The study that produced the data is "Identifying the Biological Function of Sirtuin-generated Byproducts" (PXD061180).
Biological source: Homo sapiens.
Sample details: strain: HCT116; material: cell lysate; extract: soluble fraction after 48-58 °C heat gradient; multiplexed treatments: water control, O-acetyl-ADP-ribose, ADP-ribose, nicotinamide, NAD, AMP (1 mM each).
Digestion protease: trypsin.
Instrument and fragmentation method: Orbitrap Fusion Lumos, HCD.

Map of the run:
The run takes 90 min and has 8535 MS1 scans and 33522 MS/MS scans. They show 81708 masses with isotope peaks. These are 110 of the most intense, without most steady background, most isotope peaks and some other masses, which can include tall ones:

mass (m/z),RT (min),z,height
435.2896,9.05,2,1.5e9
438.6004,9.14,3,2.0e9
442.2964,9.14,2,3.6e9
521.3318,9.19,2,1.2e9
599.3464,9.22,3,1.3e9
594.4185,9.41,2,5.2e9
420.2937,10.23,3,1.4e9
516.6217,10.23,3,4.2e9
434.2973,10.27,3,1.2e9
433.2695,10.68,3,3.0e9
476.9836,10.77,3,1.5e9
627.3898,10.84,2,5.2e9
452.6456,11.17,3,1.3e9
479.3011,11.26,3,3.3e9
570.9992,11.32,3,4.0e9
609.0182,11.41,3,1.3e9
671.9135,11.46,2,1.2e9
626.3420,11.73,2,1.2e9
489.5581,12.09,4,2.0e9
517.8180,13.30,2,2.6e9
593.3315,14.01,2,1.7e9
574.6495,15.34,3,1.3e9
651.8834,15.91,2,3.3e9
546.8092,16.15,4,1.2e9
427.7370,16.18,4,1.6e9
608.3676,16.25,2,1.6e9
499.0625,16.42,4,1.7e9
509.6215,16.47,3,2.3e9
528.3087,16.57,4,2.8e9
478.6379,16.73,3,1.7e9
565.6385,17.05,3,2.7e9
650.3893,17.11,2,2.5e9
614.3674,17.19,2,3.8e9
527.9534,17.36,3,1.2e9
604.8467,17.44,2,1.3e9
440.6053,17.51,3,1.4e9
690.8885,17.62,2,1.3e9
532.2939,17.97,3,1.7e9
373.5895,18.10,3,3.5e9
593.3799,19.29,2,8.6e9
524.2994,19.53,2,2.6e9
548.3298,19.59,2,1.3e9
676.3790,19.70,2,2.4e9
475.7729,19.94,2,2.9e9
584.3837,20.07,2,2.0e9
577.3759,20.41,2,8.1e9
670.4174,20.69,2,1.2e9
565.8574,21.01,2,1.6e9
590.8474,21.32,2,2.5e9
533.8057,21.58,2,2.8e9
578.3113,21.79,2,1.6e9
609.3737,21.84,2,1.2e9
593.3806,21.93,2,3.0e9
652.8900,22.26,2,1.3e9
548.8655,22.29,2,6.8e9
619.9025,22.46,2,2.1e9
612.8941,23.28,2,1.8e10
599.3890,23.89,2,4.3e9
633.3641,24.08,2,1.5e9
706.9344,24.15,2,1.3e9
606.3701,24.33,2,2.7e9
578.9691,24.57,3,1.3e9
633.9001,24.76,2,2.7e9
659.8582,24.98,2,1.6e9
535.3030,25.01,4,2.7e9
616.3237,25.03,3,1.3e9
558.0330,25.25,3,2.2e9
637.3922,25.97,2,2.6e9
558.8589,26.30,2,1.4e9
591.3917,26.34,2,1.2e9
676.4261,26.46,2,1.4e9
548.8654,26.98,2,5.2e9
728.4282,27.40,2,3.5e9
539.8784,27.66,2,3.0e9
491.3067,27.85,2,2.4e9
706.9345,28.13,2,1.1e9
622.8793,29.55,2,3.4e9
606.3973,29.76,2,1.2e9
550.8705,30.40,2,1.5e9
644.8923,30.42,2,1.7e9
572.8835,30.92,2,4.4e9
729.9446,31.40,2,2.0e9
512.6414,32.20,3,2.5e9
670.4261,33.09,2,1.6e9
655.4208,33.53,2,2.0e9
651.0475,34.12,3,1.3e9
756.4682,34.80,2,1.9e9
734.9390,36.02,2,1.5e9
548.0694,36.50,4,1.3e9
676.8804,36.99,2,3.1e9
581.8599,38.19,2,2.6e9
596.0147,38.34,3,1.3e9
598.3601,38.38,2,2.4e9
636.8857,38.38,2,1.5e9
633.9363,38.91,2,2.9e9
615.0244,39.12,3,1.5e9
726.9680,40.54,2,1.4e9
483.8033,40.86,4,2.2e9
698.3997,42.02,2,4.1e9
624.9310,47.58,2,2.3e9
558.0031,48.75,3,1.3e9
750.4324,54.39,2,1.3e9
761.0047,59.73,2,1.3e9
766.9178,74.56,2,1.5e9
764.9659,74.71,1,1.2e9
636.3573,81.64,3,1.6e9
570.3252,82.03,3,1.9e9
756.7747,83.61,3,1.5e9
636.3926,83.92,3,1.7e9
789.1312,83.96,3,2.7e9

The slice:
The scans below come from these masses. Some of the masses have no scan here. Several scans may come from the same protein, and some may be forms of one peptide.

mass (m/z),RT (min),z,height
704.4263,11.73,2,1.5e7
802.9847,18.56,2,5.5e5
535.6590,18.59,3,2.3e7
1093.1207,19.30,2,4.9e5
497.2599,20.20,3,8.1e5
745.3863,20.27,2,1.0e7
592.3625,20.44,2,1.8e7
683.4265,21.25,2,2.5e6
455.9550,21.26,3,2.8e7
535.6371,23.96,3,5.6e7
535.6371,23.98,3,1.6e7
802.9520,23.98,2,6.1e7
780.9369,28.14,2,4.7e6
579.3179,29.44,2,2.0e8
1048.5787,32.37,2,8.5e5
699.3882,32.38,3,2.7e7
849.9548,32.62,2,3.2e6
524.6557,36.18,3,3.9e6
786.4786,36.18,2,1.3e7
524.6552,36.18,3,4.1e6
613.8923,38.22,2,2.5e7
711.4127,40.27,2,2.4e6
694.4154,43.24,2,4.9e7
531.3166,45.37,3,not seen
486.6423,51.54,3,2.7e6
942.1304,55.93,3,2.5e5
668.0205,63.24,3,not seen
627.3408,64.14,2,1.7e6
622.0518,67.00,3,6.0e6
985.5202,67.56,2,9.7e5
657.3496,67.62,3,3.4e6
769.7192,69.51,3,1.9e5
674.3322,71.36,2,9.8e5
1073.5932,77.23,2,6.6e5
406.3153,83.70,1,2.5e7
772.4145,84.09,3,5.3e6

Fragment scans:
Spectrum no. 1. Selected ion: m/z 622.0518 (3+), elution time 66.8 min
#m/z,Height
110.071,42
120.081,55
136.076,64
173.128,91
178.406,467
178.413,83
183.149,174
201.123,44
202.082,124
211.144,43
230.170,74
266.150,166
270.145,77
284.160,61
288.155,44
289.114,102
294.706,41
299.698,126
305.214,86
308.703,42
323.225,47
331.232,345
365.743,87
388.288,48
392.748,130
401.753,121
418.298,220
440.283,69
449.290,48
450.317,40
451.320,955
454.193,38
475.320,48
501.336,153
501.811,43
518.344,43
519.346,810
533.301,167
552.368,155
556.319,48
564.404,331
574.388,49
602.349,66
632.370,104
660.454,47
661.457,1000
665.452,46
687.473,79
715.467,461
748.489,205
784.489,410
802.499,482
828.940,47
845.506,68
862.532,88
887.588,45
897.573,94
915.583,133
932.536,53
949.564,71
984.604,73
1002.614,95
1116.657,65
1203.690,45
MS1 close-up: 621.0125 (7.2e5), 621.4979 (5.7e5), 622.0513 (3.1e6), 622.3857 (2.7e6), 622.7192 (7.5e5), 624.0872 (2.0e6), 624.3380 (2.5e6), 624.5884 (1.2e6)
Suggested sequence: (+304.21)-LTPVSLSNSPIK(+304.21)
Match confidence: 99%
Source protein: Transcriptional regulator ATRX (ATRX, P46100)
Identified fragments: 661.46 y3+, 451.32 y1+, 519.35 b2+, 802.50 b5+, 715.47 b4+, 784.49 b5-H2O+, 331.23 y3++, 564.40 y2+, 418.30 b1+, 748.49 y4+, 183.15 int PI-CO, 266.15 int PVS-H2O, 501.34 b2-H2O+, 915.58 b6+, 202.08 int SN, 289.11 int SNS, 1002.61 b7+, 897.57 b6-H2O+, 173.13 int SL-CO, 862.53 y5+, 365.74 y4-H2O++, 305.21 whole tag, 687.47 a4+, 270.15 int SLS-H2O, 984.60 b7-H2O+, 949.56 y6+, 845.51 y5-NH3+, 1116.66 b8+, 284.16 int PVS, 932.54 y6-NH3+, 1203.69 b9+, 887.59 a6+, 201.12 int SL, 288.16 int SLS, 211.14 int PI

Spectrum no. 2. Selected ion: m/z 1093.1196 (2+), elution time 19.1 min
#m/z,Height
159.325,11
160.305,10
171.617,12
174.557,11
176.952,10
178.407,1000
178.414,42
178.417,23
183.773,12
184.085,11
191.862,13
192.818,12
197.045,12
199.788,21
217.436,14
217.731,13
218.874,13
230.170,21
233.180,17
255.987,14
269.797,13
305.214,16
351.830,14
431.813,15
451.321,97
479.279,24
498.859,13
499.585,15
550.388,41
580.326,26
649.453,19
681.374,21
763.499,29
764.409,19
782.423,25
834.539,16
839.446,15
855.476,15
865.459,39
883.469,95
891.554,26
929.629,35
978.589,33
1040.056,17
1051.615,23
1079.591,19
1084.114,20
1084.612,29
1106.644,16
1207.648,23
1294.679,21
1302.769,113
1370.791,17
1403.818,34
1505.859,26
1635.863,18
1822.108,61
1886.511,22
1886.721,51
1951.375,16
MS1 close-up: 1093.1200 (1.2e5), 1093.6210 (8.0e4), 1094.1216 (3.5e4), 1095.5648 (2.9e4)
Suggested sequence: (+304.21)-SSTTTTPVQSGANVVK(+304.21)
Match confidence: 99%
Source protein: Transcription factor Sp2 (SP2, Q02086)
Identified fragments: 1302.77 y10+, 451.32 y1+, 883.47 b6+, 550.39 y2+, 865.46 b6-H2O+, 1403.82 y11+, 978.59 y7+, 1084.61 precursor-NH3++, 763.50 y4+, 580.33 b3+, 891.55 y6+, 782.42 b5+, 479.28 b2+, 1207.65 b9+, 681.37 b4+, 1294.68 b10+, 1084.11 precursor-H2O++, 764.41 b5-H2O+, 1079.59 b8+, 649.45 y3+, 1635.86 b14+, 834.54 y5+, 1106.64 y8+, 305.21 whole tag, 855.48 a6+

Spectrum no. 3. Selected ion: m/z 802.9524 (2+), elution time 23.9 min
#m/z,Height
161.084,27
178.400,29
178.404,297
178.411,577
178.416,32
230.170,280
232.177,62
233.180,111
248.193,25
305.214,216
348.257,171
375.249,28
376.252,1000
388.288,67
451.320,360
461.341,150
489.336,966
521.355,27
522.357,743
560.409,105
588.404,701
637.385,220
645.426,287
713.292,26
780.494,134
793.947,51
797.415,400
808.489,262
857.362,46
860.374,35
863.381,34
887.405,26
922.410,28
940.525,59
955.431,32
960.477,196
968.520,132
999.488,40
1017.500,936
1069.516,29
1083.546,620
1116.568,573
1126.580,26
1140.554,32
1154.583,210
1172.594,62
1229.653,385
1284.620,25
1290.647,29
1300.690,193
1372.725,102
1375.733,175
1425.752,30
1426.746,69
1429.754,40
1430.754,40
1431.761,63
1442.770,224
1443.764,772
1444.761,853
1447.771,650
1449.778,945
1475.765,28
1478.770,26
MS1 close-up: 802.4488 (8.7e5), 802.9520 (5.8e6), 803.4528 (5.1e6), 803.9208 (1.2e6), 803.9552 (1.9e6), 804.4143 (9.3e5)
Suggested sequence: (+304.21)-AIVGYC(+57.02)DAK(+304.21)
Match confidence: 99%
Source protein: Profilin-2 (PFN2, P35080)
Identified fragments: 376.25 b1+, 489.34 b2+, 1017.50 y6+, 522.36 y2+, 588.40 b3+, 1083.55 b7+, 1116.57 y7+, 797.42 y4+, 1229.65 y8+, 451.32 y1+, 645.43 b4+, 808.49 b5+, 637.39 y3+, 305.21 whole tag, 1154.58 b8+, 960.48 y5+, 348.26 a1+, 461.34 a2+, 780.49 a5+, 968.52 b6+, 560.41 a3+, 940.53 a6+, 793.95 precursor-H2O++, 999.49 y6-H2O+

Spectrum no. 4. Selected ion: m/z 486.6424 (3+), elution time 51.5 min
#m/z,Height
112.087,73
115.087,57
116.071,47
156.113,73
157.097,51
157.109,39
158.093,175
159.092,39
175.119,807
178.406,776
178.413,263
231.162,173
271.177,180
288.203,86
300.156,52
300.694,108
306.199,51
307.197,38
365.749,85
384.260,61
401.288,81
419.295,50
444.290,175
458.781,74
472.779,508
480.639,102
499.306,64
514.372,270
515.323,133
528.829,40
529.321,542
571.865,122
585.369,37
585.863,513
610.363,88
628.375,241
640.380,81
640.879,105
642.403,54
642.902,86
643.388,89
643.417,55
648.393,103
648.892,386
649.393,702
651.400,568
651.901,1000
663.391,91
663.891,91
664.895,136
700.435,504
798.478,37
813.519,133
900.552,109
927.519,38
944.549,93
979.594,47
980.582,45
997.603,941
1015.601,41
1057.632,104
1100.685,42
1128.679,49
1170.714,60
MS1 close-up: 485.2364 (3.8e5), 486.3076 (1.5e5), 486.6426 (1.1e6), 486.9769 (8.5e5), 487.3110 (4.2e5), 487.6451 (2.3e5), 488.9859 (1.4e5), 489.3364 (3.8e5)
Suggested sequence: (+304.21)-RPSLGELLLR
Match confidence: 99%
Source protein: FHF complex subunit HOOK-interacting protein 1B (FHIP1B, Q8N612)
Identified fragments: 997.60 y9+, 175.12 y1+, 529.32 b7++, 585.86 b8++, 472.78 b6++, 700.44 y6+, 514.37 y4+, 628.38 b3-NH3+, 271.18 y2-NH3+, 158.09 y1-NH3+, 231.16 b1++, 813.52 y7+, 900.55 y8+, 1057.63 b7+, 480.64 precursor-H2O+++, 944.55 b6+, 288.20 y2+, 401.29 y3+, 112.09 immonium R-NH3, 499.31 y9++, 384.26 y3-NH3+, 1170.71 b8+, 643.42 y5+, 642.40 b9++, 300.16 int LGE, 979.59 y9-H2O+, 980.58 y9-NH3+, 157.11 y1-H2O+, 927.52 b6-NH3+, 798.48 b5-NH3+

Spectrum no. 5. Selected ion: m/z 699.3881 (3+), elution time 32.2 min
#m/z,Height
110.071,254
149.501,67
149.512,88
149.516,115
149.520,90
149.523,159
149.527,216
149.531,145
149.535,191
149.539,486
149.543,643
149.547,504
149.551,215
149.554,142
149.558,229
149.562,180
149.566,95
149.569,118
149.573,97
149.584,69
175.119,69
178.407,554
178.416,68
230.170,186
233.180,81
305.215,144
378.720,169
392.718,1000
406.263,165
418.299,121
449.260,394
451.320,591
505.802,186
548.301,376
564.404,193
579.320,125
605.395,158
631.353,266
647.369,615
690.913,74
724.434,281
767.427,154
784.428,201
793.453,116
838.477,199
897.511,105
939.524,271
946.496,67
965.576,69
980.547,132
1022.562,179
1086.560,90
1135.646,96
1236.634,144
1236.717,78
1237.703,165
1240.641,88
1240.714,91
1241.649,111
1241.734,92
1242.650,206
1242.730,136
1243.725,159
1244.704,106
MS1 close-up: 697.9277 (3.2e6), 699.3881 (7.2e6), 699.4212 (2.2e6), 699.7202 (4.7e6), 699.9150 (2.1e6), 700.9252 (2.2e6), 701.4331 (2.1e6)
Suggested sequence: (+304.21)-QDVHLLM(+15.99)TNC(+57.02)IK(+304.21)
Match confidence: 99%
Source protein: AP-1 complex subunit gamma-1 (AP1G1, O43747)
Identified fragments: 392.72 b4++, 647.37 b3+, 451.32 y1+, 449.26 b5++, 548.30 b2+, 724.43 y3+, 939.52 y5+, 110.07 immonium H, 784.43 b4+, 838.48 y4+, 564.40 y2+, 505.80 b6++, 1022.56 y6-CH4SO+, 305.22 whole tag, 579.32 b7++, 1241.65 b8-NH3+, 897.51 b5+, 1135.65 y7-CH4SO+, 1086.56 y6+

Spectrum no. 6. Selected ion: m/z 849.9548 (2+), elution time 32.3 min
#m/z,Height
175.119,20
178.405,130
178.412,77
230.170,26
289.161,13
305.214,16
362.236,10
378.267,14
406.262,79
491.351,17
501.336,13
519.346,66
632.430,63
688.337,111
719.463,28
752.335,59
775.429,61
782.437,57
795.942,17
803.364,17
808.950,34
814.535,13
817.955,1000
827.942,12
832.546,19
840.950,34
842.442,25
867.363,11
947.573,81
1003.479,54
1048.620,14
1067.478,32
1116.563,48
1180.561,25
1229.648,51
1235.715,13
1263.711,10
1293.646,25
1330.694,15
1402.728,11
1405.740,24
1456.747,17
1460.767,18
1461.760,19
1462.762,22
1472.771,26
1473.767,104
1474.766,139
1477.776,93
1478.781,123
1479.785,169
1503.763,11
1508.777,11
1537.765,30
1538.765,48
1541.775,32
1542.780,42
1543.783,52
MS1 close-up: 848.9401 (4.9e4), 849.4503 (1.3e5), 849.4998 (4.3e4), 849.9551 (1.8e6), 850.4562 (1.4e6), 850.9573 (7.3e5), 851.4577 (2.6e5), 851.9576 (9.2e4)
Suggested sequence: (+304.21)-TIISLDTSQM(+15.99)NR
Match confidence: 99%
Source protein: Alkyldihydroxyacetonephosphate synthase, peroxisomal (AGPS, O00116)
Identified fragments: 817.96 precursor-CH4SO++, 688.34 y6-CH4SO+, 947.57 b6+, 406.26 b1+, 519.35 b2+, 632.43 b3+, 752.34 y6+, 1003.48 y9-CH4SO+, 1229.65 y11-CH4SO+, 1116.56 y10-CH4SO+, 840.95 precursor-H2O++, 1067.48 y9+, 719.46 b4+, 1180.56 y10+, 1293.65 y11+, 175.12 y1+, 832.55 b5+, 803.36 y7-CH4SO+, 491.35 a2+, 305.21 whole tag, 378.27 a1+, 1048.62 b7+, 814.54 b5-H2O+, 289.16 y2+, 1235.72 a9+, 501.34 b2-H2O+, 867.36 y7+, 1263.71 b9+

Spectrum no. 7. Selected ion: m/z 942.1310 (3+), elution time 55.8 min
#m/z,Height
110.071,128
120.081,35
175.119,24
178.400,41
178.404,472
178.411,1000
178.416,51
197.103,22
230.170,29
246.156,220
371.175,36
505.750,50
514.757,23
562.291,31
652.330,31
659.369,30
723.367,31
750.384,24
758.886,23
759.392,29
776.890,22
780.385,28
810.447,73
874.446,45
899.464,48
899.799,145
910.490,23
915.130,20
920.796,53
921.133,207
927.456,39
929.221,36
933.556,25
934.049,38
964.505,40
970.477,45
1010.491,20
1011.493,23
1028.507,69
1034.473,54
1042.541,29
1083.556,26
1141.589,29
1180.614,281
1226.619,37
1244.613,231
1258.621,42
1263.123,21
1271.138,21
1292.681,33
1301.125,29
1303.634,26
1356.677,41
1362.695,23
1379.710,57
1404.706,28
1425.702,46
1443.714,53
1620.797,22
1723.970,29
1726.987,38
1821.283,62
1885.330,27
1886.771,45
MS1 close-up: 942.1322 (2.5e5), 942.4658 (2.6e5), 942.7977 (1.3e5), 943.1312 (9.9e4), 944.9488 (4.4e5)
Suggested sequence: (+304.21)-M(+15.99)EAAGFTISGASHPIC(+57.02)PVM(+15.99)LGDAR
Match confidence: 99%
Source protein: 2-amino-3-ketobutyrate coenzyme A ligase, mitochondrial (GCAT, O75600)
Identified fragments: 1180.61 y11-CH4SO+, 1244.61 y11+, 246.16 y2+, 110.07 immonium H, 810.45 y8-CH4SO+, 1028.51 b7+, 1379.71 b12-CH4SO+, 1034.47 y9+, 920.80 precursor-CH4SO+++, 1443.71 b12+, 899.46 a6+, 1425.70 b12-H2O+, 970.48 y9-CH4SO+, 874.45 y8+, 1356.68 b11+, 964.51 b7-CH4SO+, 927.46 b6+, 371.18 int PIC(+57.02), 120.08 immonium F, 1292.68 b11-CH4SO+, 652.33 b3+, 723.37 b4+, 659.37 b4-CH4SO+, 1141.59 b8+, 780.39 b5+, 1404.71 y13-CH4SO+, 1083.56 y10-CH4SO+, 175.12 y1+, 1011.49 b7-H2O+ isotope, 1010.49 b7-H2O+

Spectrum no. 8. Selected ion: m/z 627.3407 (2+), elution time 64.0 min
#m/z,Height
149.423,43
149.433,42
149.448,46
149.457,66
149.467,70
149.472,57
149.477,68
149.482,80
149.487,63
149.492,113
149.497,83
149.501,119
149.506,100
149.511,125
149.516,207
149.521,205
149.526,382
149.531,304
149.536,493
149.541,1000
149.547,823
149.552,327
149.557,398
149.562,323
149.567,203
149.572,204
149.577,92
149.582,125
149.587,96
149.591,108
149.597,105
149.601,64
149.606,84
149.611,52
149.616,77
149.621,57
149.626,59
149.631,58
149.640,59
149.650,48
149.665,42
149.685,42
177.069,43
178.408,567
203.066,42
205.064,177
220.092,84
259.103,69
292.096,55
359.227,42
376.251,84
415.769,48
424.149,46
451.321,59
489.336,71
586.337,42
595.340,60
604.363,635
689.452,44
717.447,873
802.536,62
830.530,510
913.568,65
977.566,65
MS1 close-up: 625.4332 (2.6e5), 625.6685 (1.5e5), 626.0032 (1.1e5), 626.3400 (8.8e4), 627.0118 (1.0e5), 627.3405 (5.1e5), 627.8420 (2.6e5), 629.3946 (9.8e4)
Suggested sequence: (+304.21)-ALDLLM(+15.99)GSN
Match confidence: 99%
Source protein: 2-amino-3-ketobutyrate coenzyme A ligase, mitochondrial (GCAT, O75600)
Identified fragments: 717.45 b4+, 604.36 b3+, 830.53 b5+, 220.09 y2+, 376.25 b1+, 489.34 b2+, 259.10 y3-H2O+, 977.57 b6+, 913.57 b6-CH4SO+, 802.54 a5+, 595.34 precursor-CH4SO++, 292.10 int M(+15.99)GS, 424.15 y4+, 689.45 a4+, 203.07 y2-NH3+

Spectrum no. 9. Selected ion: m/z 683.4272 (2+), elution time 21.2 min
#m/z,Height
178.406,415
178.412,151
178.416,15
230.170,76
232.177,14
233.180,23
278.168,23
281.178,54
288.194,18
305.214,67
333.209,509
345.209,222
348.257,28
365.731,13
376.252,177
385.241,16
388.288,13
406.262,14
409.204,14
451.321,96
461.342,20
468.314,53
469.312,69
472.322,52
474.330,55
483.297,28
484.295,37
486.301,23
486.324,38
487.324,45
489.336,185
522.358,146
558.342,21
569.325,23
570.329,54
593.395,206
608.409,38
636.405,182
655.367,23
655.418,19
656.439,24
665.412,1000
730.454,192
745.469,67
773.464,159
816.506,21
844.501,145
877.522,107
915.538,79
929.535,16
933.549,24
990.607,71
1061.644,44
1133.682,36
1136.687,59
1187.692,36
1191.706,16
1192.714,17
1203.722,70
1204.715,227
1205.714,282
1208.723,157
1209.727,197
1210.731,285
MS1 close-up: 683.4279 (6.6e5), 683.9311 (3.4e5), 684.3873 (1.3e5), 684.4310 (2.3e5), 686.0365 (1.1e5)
Suggested sequence: (+304.21)-ALFHAAK(+304.21)
Match confidence: 99%
Source protein: Gamma-soluble NSF attachment protein (NAPG, Q99747)
Identified fragments: 593.40 y3+, 730.45 y4+, 489.34 b2+, 636.41 b3+, 376.25 b1+, 773.46 b4+, 522.36 y2+, 844.50 b5+, 877.52 y5+, 451.32 y1+, 915.54 b6+, 990.61 y6+, 745.47 a4+, 305.21 whole tag, 608.41 a3+, 348.26 a1+, 816.51 a5+, 461.34 a2+, 365.73 y4++

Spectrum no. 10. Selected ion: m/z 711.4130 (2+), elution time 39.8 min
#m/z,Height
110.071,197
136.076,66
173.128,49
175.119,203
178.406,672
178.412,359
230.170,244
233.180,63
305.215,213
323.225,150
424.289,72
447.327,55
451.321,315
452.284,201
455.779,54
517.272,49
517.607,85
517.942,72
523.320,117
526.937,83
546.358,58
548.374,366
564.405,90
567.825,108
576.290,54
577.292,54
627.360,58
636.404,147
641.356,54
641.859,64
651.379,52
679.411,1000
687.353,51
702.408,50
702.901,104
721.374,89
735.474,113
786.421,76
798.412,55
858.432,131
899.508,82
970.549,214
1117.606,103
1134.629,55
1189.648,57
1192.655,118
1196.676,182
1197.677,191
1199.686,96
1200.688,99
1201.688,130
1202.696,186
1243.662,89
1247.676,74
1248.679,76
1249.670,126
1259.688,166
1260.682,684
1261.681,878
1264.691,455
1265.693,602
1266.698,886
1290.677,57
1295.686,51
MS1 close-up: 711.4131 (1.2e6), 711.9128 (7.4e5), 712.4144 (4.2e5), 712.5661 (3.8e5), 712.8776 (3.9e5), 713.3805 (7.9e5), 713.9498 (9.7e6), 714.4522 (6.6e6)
Suggested sequence: (+304.21)-FALVNGNNIR
Match confidence: 85%
Source protein: AP-1 complex subunit gamma-1 (AP1G1, O43747)
Identified fragments: 970.55 y9+, 305.22 whole tag, 175.12 y1+, 452.28 b1+, 636.40 b3+, 523.32 b2+, 735.47 b4+, 702.90 precursor-NH3++, 1117.61 b8-NH3+, 899.51 y8+, 786.42 y7+, 424.29 a1+, 1134.63 b8+, 687.35 y6+, 702.41 precursor-H2O++

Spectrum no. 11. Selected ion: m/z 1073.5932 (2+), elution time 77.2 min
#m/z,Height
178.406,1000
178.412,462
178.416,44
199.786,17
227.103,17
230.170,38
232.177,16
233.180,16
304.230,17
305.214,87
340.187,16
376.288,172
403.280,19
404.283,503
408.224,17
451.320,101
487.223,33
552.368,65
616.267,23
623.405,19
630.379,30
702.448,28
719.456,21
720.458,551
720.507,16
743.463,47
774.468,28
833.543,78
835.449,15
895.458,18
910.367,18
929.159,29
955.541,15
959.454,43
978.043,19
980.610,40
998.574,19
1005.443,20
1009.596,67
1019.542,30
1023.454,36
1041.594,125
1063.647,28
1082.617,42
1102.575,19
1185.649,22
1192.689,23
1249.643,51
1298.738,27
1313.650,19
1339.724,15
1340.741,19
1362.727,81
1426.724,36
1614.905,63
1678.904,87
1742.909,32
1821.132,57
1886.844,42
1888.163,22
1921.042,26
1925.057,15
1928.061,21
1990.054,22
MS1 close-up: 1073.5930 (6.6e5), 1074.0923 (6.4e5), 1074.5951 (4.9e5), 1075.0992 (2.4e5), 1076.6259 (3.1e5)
Suggested sequence: (+304.21)-VPELM(+15.99)EM(+15.99)FLPATK(+304.21)
Match confidence: 99%
Source protein: AP-1 complex subunit gamma-1 (AP1G1, O43747)
Identified fragments: 720.46 y4+, 404.28 b1+, 376.29 a1+, 1041.59 precursor-CH4SO++, 451.32 y1+, 1678.90 y12-CH4SO+, 305.21 whole tag, 1362.73 b9-CH4SO+, 833.54 y5+, 552.37 y2+, 1249.64 b8-CH4SO+, 743.46 b4+, 980.61 y6+, 1426.72 b9+, 487.22 int PELM(+15.99), 1742.91 y12+, 1019.54 b6+, 630.38 b3+, 702.45 y4-H2O+, 1063.65 y7-CH4SO+, 616.27 int PELM(+15.99)E, 1192.69 y8-CH4SO+, 623.41 y3+, 1313.65 b8+, 1102.58 b7-CH4SO+, 340.19 int PEL, 1339.72 y9-CH4SO+, 955.54 b6-CH4SO+

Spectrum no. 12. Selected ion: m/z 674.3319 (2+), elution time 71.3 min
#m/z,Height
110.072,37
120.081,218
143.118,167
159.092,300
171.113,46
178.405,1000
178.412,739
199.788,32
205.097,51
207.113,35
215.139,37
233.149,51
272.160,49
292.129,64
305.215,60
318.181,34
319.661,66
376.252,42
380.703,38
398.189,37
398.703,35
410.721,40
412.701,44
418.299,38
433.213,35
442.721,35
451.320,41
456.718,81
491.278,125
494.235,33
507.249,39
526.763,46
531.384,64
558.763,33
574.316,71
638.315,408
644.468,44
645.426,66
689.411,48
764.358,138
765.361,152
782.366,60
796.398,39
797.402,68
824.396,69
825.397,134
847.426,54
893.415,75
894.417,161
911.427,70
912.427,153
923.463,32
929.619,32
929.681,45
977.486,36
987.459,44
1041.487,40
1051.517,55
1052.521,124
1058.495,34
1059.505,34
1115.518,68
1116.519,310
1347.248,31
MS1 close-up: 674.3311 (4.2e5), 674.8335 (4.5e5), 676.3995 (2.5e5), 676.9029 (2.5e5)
Suggested sequence: (+304.21)-ADM(+15.99)WSFGIT
Match confidence: 99%
Source protein: STE20/SPS1-related proline-alanine-rich protein kinase (STK39, Q9UEW8)
Identified fragments: 638.32 b3+, 159.09 immonium W, 120.08 immonium F, 491.28 b2+, 893.42 b5-H2O+, 574.32 b3-CH4SO+, 911.43 b5+, 824.40 b4+, 1115.52 b7+, 292.13 int SFG, 305.22 whole tag, 1051.52 b7-CH4SO+, 847.43 b5-CH4SO+, 233.15 y2+, 272.16 y3-H2O+, 376.25 b1+, 796.40 a4+, 215.14 y2-H2O+, 1059.51 b6+ isotope, 1058.50 b6+, 318.18 int FGI

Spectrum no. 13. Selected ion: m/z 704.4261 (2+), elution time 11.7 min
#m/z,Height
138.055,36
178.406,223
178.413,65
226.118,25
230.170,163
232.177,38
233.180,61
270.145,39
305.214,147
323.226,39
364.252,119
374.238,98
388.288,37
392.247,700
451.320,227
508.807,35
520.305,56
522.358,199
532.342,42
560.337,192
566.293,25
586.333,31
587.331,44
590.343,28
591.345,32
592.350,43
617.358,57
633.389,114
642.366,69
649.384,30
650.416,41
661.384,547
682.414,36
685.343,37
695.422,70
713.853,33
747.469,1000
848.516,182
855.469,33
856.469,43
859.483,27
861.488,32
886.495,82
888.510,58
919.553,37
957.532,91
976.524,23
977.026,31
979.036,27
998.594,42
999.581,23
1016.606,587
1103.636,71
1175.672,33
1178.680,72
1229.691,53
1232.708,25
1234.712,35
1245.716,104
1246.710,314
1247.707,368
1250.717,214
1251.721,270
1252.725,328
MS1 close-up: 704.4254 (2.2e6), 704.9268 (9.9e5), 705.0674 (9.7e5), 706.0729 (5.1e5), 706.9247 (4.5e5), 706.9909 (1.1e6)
Suggested sequence: (+304.21)-SPATPQAK(+304.21)
Match confidence: 99%
Source protein: Gamma-soluble NSF attachment protein (NAPG, Q99747)
Identified fragments: 747.47 y4+, 392.25 b1+, 1016.61 y7+, 661.38 b4+, 451.32 y1+, 522.36 y2+, 560.34 b3+, 848.52 y5+, 305.21 whole tag, 364.25 a1+, 633.39 y3-NH3+, 374.24 y4++, 957.53 b7+, 886.50 b6+, 695.42 precursor-H2O++, 532.34 a3+, 998.59 y7-H2O+, 650.42 y3+, 270.15 int PAT, 919.55 y6+, 508.81 y7++, 566.29 int PATPQA, 226.12 int PQ, 999.58 y7-NH3+

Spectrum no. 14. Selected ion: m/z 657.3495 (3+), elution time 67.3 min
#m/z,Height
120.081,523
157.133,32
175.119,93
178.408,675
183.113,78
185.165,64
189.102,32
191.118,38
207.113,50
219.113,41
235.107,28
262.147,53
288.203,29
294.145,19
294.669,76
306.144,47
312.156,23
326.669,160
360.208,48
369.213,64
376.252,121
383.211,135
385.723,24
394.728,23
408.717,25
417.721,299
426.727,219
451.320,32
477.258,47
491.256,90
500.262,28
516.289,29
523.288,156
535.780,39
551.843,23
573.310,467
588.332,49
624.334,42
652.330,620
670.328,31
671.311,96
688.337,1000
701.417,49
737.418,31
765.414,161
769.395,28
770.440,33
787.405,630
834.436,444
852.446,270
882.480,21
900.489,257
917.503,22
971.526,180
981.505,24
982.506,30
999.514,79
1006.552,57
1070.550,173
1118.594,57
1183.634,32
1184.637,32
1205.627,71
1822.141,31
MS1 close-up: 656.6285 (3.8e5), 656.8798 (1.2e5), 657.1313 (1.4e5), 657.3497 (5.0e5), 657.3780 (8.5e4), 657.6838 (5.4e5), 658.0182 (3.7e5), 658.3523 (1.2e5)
Suggested sequence: (+304.21)-AM(+15.99)ELSFALVN(+0.98)GNNIR
Match confidence: 99%
Source protein: AP-1 complex subunit gamma-1 (AP1G1, O43747)
Identified fragments: 688.34 y6+, 787.41 y7+, 652.33 b3+, 120.08 immonium F, 573.31 y5+, 834.44 b5-H2O+, 852.45 b5+, 900.49 y8+, 971.53 y9+, 1070.55 b7+, 765.41 b4+, 523.29 b2+, 376.25 b1+, 671.31 y6-NH3+, 175.12 y1+, 999.51 b6+, 1205.63 y11+, 1006.55 b7-CH4SO+, 1118.59 y10+, 207.11 int SF-CO, 588.33 b3-CH4SO+, 701.42 b4-CH4SO+, 306.14 int SFA, 624.33 a3+, 219.11 int FA, 191.12 int FA-CO, 1184.64 b8+ isotope, 1183.63 b8+, 737.42 a4+, 516.29 y4+, 288.20 y2+, 235.11 int SF, 981.51 b6-H2O+

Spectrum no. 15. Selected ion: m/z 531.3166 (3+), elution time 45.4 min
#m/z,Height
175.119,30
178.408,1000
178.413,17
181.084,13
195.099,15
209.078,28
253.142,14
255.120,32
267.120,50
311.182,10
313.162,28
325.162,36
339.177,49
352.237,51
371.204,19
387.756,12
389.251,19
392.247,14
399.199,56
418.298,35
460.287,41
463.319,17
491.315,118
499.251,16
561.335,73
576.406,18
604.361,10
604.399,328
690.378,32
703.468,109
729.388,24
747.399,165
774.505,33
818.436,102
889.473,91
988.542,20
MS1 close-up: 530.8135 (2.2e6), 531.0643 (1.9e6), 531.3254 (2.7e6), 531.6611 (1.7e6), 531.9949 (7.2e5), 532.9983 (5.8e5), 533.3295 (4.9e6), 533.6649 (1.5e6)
Suggested sequence: (+304.21)-SVLVAAGETATLR
Match confidence: 99%
Source protein: Tyrosine-protein phosphatase non-receptor type substrate 1 (SIRPA, P78324)
Identified fragments: 604.40 b3+, 747.40 y7+, 491.32 b2+, 703.47 b4+, 818.44 y8+, 889.47 y9+, 561.34 y5+, 460.29 y4+, 774.51 b5+, 690.38 y6+, 175.12 y1+, 729.39 y7-H2O+, 988.54 y10+, 389.25 y3+, 576.41 a3+, 463.32 a2+, 392.25 b1+

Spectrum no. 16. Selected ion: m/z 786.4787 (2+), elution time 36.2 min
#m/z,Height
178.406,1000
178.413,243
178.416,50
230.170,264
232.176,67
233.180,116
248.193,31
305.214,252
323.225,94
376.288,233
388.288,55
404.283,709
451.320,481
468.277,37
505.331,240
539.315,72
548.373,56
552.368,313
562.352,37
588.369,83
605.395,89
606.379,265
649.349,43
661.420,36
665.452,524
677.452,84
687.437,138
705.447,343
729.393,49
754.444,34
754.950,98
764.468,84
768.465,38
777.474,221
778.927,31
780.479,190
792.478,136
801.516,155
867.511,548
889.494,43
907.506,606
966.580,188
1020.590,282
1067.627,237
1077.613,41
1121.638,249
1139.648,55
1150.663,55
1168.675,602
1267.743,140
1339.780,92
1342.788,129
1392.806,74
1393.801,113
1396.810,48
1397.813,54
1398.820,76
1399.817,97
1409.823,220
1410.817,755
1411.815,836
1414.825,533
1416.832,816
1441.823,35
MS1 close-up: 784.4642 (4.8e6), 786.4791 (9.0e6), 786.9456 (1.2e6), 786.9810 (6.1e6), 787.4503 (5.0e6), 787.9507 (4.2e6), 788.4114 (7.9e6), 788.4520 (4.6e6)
Suggested sequence: (+304.21)-VTTVSDLTK(+304.21)
Match confidence: 99%
Source protein: Tyrosine-protein phosphatase non-receptor type substrate 1 (SIRPA, P78324) (or a close relative)
Identified fragments: 404.28 b1+, 907.51 b6+, 1168.68 y8+, 867.51 y5+, 665.45 y3+, 451.32 y1+, 705.45 b4+, 552.37 y2+, 1020.59 b7+, 606.38 b3+, 305.21 whole tag, 1121.64 b8+, 505.33 b2+, 1067.63 y7+, 376.29 a1+, 777.47 precursor-H2O++, 780.48 y4+, 966.58 y6+, 687.44 b4-H2O+, 792.48 b5+, 677.45 a4+, 588.37 b3-H2O+, 1150.66 y8-H2O+, 889.49 b6-H2O+

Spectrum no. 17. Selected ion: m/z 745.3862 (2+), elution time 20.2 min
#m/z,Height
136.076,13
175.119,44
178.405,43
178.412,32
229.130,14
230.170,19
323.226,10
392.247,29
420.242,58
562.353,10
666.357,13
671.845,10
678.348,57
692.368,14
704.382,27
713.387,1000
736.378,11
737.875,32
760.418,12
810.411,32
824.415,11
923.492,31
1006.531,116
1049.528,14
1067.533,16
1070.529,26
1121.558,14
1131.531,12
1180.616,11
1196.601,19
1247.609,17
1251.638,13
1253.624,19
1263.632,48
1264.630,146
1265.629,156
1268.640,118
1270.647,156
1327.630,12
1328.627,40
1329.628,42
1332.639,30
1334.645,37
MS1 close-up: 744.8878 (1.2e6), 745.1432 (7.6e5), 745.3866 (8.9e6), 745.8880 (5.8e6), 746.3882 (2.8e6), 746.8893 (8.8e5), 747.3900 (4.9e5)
Suggested sequence: (+304.21)-DM(+15.99)LGSYGSLAR
Match confidence: 90%
Source protein: Proteasome subunit beta type-4 (PSMB4, P28070)
Identified fragments: 713.39 precursor-CH4SO++, 1006.53 y10-CH4SO+, 420.24 b1+, 175.12 y1+, 810.41 y8+, 923.49 y9+, 392.25 a1+, 1070.53 y10+, 1067.53 b8-CH4SO+, 229.13 y2-NH3+, 136.08 immonium Y, 666.36 y6+, 760.42 b5-CH4SO+, 1131.53 b8+, 1180.62 b9-CH4SO+, 824.42 b5+, 736.38 precursor-H2O++

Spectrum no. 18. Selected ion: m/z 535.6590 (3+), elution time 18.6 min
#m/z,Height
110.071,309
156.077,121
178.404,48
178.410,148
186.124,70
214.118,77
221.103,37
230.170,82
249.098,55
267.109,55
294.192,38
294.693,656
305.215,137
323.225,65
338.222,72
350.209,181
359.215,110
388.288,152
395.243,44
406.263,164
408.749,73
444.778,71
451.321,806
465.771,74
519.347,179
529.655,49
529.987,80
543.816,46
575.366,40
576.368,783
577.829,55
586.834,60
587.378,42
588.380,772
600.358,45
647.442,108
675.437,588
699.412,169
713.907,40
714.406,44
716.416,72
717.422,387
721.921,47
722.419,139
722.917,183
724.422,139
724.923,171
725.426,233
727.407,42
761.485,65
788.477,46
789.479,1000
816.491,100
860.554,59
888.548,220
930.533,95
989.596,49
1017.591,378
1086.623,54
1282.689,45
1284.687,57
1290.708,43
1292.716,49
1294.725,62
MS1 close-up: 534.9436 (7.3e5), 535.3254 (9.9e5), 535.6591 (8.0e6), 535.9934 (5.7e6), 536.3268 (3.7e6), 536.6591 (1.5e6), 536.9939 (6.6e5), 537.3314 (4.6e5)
Suggested sequence: (+304.21)-TLGVNVEHK(+304.21)
Match confidence: 99%
Source protein: Alkyldihydroxyacetonephosphate synthase, peroxisomal (AGPS, O00116)
Identified fragments: 789.48 b5+, 451.32 y1+, 576.37 b3+, 588.38 y2+, 294.69 y2++, 675.44 b4+, 717.42 y3+, 1017.59 b7+, 110.07 immonium H, 888.55 b6+, 350.21 y3-H2O++, 519.35 b2+, 699.41 y3-H2O+, 406.26 b1+, 305.22 whole tag, 359.22 y3++, 647.44 a4+, 816.49 y4+, 930.53 y5+, 529.99 precursor-NH3+++, 214.12 int VN, 465.77 y5++, 408.75 y4++, 186.12 int VN-CO, 761.49 a5+, 860.55 a6+, 267.11 int EH, 249.10 int EH-H2O, 577.83 b8++, 1086.62 y7+, 989.60 a7+, 529.66 precursor-H2O+++, 543.82 y7++, 600.36 y8++

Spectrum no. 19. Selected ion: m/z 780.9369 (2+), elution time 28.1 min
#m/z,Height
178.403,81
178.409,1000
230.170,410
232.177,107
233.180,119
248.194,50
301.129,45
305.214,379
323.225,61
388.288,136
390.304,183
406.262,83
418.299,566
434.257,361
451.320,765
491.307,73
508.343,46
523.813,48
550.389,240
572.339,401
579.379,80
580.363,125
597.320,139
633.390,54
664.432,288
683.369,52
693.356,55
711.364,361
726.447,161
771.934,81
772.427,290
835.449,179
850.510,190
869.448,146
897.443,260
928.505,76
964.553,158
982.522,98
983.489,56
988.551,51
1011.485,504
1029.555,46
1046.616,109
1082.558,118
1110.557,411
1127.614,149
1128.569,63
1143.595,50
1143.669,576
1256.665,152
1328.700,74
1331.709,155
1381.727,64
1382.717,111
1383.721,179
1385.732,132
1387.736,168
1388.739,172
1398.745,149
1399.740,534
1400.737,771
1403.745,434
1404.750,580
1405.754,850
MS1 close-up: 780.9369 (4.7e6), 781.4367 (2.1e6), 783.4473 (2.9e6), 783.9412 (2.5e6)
Suggested sequence: (+304.21)-EYNWNVK(+304.21)
Match confidence: 99%
Source protein: RNA polymerase II-associated factor 1 homolog (PAF1, Q8N7H5)
Identified fragments: 451.32 y1+, 1011.49 b5+, 1110.56 b6+, 305.21 whole tag, 711.36 b3+, 434.26 b1+, 772.43 precursor-NH3++, 664.43 y3+, 897.44 b4+, 550.39 y2+, 850.51 y4+, 964.55 y5+, 1127.61 y6+, 869.45 a4+, 597.32 b2+, 1082.56 a6+, 406.26 a1+, 771.93 precursor-H2O++, 983.49 a5+, 693.36 b3-H2O+, 683.37 a3+
Looks chimeric with: (+304.21)-LNTSDFQK(+304.21) [z=2] - 579.38 y2+, 633.39 b3+, 726.45 y3+, 835.45 b5+, 928.51 y5+, 982.52 b6+, 1029.56 y6+, 1143.60 y7+

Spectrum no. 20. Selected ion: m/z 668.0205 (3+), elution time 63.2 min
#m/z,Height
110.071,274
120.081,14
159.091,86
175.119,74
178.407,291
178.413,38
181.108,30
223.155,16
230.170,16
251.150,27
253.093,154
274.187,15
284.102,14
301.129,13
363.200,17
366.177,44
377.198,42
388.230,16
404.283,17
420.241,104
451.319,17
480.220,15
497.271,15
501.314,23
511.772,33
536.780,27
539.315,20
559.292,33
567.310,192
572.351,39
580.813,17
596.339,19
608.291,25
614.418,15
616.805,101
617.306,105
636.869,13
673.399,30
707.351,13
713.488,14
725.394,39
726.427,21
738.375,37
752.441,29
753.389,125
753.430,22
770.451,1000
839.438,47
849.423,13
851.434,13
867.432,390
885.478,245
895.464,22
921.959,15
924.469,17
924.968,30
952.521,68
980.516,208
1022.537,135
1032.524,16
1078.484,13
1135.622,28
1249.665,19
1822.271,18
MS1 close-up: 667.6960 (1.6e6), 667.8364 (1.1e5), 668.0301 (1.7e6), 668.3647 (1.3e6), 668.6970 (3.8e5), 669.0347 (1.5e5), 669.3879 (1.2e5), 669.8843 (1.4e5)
Suggested sequence: (+304.21)-DFWNLHDPTALNVR
Match confidence: 99%
Source protein: Caskin-2 (CASKIN2, Q8WXE0)
Identified fragments: 770.45 y7+, 867.43 b4+, 110.07 immonium H, 885.48 y8+, 980.52 b5+, 567.31 b2+, 253.09 int HD, 1022.54 y9+, 753.39 b3+, 617.31 b7++ isotope, 420.24 b1+, 616.81 b7++, 159.09 immonium W, 175.12 y1+, 952.52 a5+, 839.44 a4+, 366.18 int LHD, 572.35 y5+, 725.39 a3+, 511.77 y9++, 559.29 b6++, 673.40 y6+, 752.44 y7-H2O+, 1135.62 y10+, 251.15 int LH, 608.29 b7-NH3++, 501.31 y4+, 753.43 y7-NH3+, 539.32 a2+, 1249.67 y11+, 596.34 int PTALNV, 388.23 y3+, 223.16 int LH-CO, 274.19 y2+, 480.22 int NLHD, 497.27 int PTALN, 120.08 immonium F, 849.42 b4-H2O+, 301.13 int WN

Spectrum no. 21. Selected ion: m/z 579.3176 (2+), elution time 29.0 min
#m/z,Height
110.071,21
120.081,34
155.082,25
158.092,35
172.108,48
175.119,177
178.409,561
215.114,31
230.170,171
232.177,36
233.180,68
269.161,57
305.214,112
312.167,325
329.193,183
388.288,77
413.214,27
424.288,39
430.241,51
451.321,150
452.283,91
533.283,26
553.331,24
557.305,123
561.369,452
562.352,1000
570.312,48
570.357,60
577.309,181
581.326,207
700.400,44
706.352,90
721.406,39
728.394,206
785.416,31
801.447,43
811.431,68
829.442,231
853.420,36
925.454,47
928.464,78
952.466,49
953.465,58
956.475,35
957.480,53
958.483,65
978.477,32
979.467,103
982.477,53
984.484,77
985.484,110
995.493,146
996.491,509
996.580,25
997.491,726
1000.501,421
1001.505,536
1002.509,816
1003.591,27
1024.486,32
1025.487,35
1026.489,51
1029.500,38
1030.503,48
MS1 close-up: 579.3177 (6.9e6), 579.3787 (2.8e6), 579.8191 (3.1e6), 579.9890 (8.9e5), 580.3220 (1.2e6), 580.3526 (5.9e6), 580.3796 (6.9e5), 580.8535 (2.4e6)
Suggested sequence: (+304.21)-FEFTPGR
Match confidence: 98%
Source protein: STE20/SPS1-related proline-alanine-rich protein kinase (STK39, Q9UEW8) (or a close relative)
Identified fragments: 312.17 y3-NH3+, 829.44 b4+, 581.33 b2+, 728.39 b3+, 329.19 y3+, 577.31 y5+, 175.12 y1+, 305.21 whole tag, 452.28 b1+, 706.35 y6+, 811.43 b4-H2O+, 430.24 y4+, 570.31 precursor-H2O++, 700.40 a3+, 801.45 a4+, 424.29 a1+, 158.09 y1-NH3+, 120.08 immonium F, 215.11 y2-NH3+, 413.21 y4-NH3+, 553.33 a2+

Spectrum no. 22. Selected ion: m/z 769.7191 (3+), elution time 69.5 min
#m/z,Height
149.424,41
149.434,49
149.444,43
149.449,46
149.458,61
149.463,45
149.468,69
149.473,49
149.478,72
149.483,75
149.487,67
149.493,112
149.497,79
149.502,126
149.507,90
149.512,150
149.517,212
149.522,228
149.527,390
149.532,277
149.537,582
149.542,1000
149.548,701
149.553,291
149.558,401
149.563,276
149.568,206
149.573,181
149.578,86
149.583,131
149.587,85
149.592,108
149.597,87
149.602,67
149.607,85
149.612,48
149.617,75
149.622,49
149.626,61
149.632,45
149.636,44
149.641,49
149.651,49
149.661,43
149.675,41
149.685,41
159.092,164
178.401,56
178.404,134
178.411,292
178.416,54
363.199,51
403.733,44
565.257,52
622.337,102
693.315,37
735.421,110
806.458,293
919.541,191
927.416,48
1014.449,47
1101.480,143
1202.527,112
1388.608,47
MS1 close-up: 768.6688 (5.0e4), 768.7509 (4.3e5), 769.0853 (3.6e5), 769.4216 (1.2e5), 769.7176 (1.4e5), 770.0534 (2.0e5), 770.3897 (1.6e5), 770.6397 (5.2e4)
Suggested sequence: (+304.21)-TDTLAIWTSSSFQSDTSR
Match confidence: 99%
Source protein: Zinc finger protein 318 (ZNF318, Q5VUA4)
Identified fragments: 806.46 b5+, 919.54 b6+, 159.09 immonium W, 1101.48 y10+, 1202.53 y11+, 735.42 b4+, 622.34 b3+, 565.26 y5+, 363.20 y3+, 927.42 y8+, 1014.45 y9+, 1388.61 y12+, 693.32 y6+

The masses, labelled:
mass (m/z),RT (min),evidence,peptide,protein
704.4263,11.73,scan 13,(+304.21)-SPATPQAK(+304.21),NAPG
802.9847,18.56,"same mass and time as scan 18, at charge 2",(+304.21)-TLGVNVEHK(+304.21),AGPS
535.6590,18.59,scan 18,(+304.21)-TLGVNVEHK(+304.21),AGPS
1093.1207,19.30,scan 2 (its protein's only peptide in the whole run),(+304.21)-SSTTTTPVQSGANVVK(+304.21),SP2 (rests on one peptide)
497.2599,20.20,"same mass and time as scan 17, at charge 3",(+304.21)-DM(+15.99)LGSYGSLAR,PSMB4
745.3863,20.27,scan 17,(+304.21)-DM(+15.99)LGSYGSLAR,PSMB4
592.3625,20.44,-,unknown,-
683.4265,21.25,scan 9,(+304.21)-ALFHAAK(+304.21),NAPG
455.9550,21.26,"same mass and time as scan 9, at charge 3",(+304.21)-ALFHAAK(+304.21),NAPG
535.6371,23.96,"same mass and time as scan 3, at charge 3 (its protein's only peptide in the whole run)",(+304.21)-AIVGYC(+57.02)DAK(+304.21),PFN2 (rests on one peptide)
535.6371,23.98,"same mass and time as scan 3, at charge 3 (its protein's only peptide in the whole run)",(+304.21)-AIVGYC(+57.02)DAK(+304.21),PFN2 (rests on one peptide)
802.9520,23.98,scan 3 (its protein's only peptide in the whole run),(+304.21)-AIVGYC(+57.02)DAK(+304.21),PFN2 (rests on one peptide)
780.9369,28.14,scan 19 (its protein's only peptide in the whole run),(+304.21)-EYNWNVK(+304.21),PAF1 (rests on one peptide)
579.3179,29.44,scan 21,(+304.21)-FEFTPGR,STK39 (or a close relative)
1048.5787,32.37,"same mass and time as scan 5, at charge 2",(+304.21)-QDVHLLM(+15.99)TNC(+57.02)IK(+304.21),AP1G1
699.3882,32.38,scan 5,(+304.21)-QDVHLLM(+15.99)TNC(+57.02)IK(+304.21),AP1G1
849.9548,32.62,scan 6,(+304.21)-TIISLDTSQM(+15.99)NR,AGPS
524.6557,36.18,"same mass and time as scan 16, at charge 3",(+304.21)-VTTVSDLTK(+304.21),SIRPA (or a close relative)
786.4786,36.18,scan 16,(+304.21)-VTTVSDLTK(+304.21),SIRPA (or a close relative)
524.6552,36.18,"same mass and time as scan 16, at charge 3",(+304.21)-VTTVSDLTK(+304.21),SIRPA (or a close relative)
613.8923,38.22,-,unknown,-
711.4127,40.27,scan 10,(+304.21)-FALVNGNNIR,AP1G1
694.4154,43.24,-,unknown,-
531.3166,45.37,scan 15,(+304.21)-SVLVAAGETATLR,SIRPA
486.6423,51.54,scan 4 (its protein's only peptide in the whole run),(+304.21)-RPSLGELLLR,FHIP1B (rests on one peptide)
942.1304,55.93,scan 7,(+304.21)-M(+15.99)EAAGFTISGASHPIC(+57.02)PVM(+15.99)LGDAR,GCAT
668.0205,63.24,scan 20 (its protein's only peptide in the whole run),(+304.21)-DFWNLHDPTALNVR,CASKIN2 (rests on one peptide)
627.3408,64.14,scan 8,(+304.21)-ALDLLM(+15.99)GSN,GCAT
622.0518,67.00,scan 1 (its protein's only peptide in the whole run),(+304.21)-LTPVSLSNSPIK(+304.21),ATRX (rests on one peptide)
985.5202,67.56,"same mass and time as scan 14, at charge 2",(+304.21)-AM(+15.99)ELSFALVN(+0.98)GNNIR,AP1G1
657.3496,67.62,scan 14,(+304.21)-AM(+15.99)ELSFALVN(+0.98)GNNIR,AP1G1
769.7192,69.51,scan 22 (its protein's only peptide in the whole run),(+304.21)-TDTLAIWTSSSFQSDTSR,ZNF318 (rests on one peptide)
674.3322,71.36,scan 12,(+304.21)-ADM(+15.99)WSFGIT,STK39
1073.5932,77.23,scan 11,(+304.21)-VPELM(+15.99)EM(+15.99)FLPATK(+304.21),AP1G1
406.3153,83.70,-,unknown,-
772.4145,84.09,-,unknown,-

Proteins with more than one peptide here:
- Scans 5, 10, 11 and 14: 4 peptides of AP-1 complex subunit gamma-1 (AP1G1, O43747). These scans cover residues 97-108, 168-180 and 365-379 of its 822 residues.
- Scans 6 and 18: 2 peptides of Alkyldihydroxyacetonephosphate synthase, peroxisomal (AGPS, O00116). These scans cover residues 135-143 and 254-265 of its 658 residues.
- Scans 7 and 8: 2 peptides of 2-amino-3-ketobutyrate coenzyme A ligase, mitochondrial (GCAT, O75600). These scans cover residues 309-317 and 334-357 of its 419 residues.
- Scans 9 and 13: 2 peptides of Gamma-soluble NSF attachment protein (NAPG, Q99747). These scans cover residues 70-76 and 284-291 of its 312 residues.
- Scans 12 and 21: 2 peptides of STE20/SPS1-related proline-alanine-rich protein kinase (STK39, Q9UEW8). These scans cover residues 254-262 and 470-476 of its 545 residues. 1 of the peptides could also come from a close relative.
- Scans 15 and 16: 2 peptides of Tyrosine-protein phosphatase non-receptor type substrate 1 (SIRPA, P78324). These scans cover residues 42-54 and 90-98 of its 504 residues. 1 of the peptides could also come from a close relative.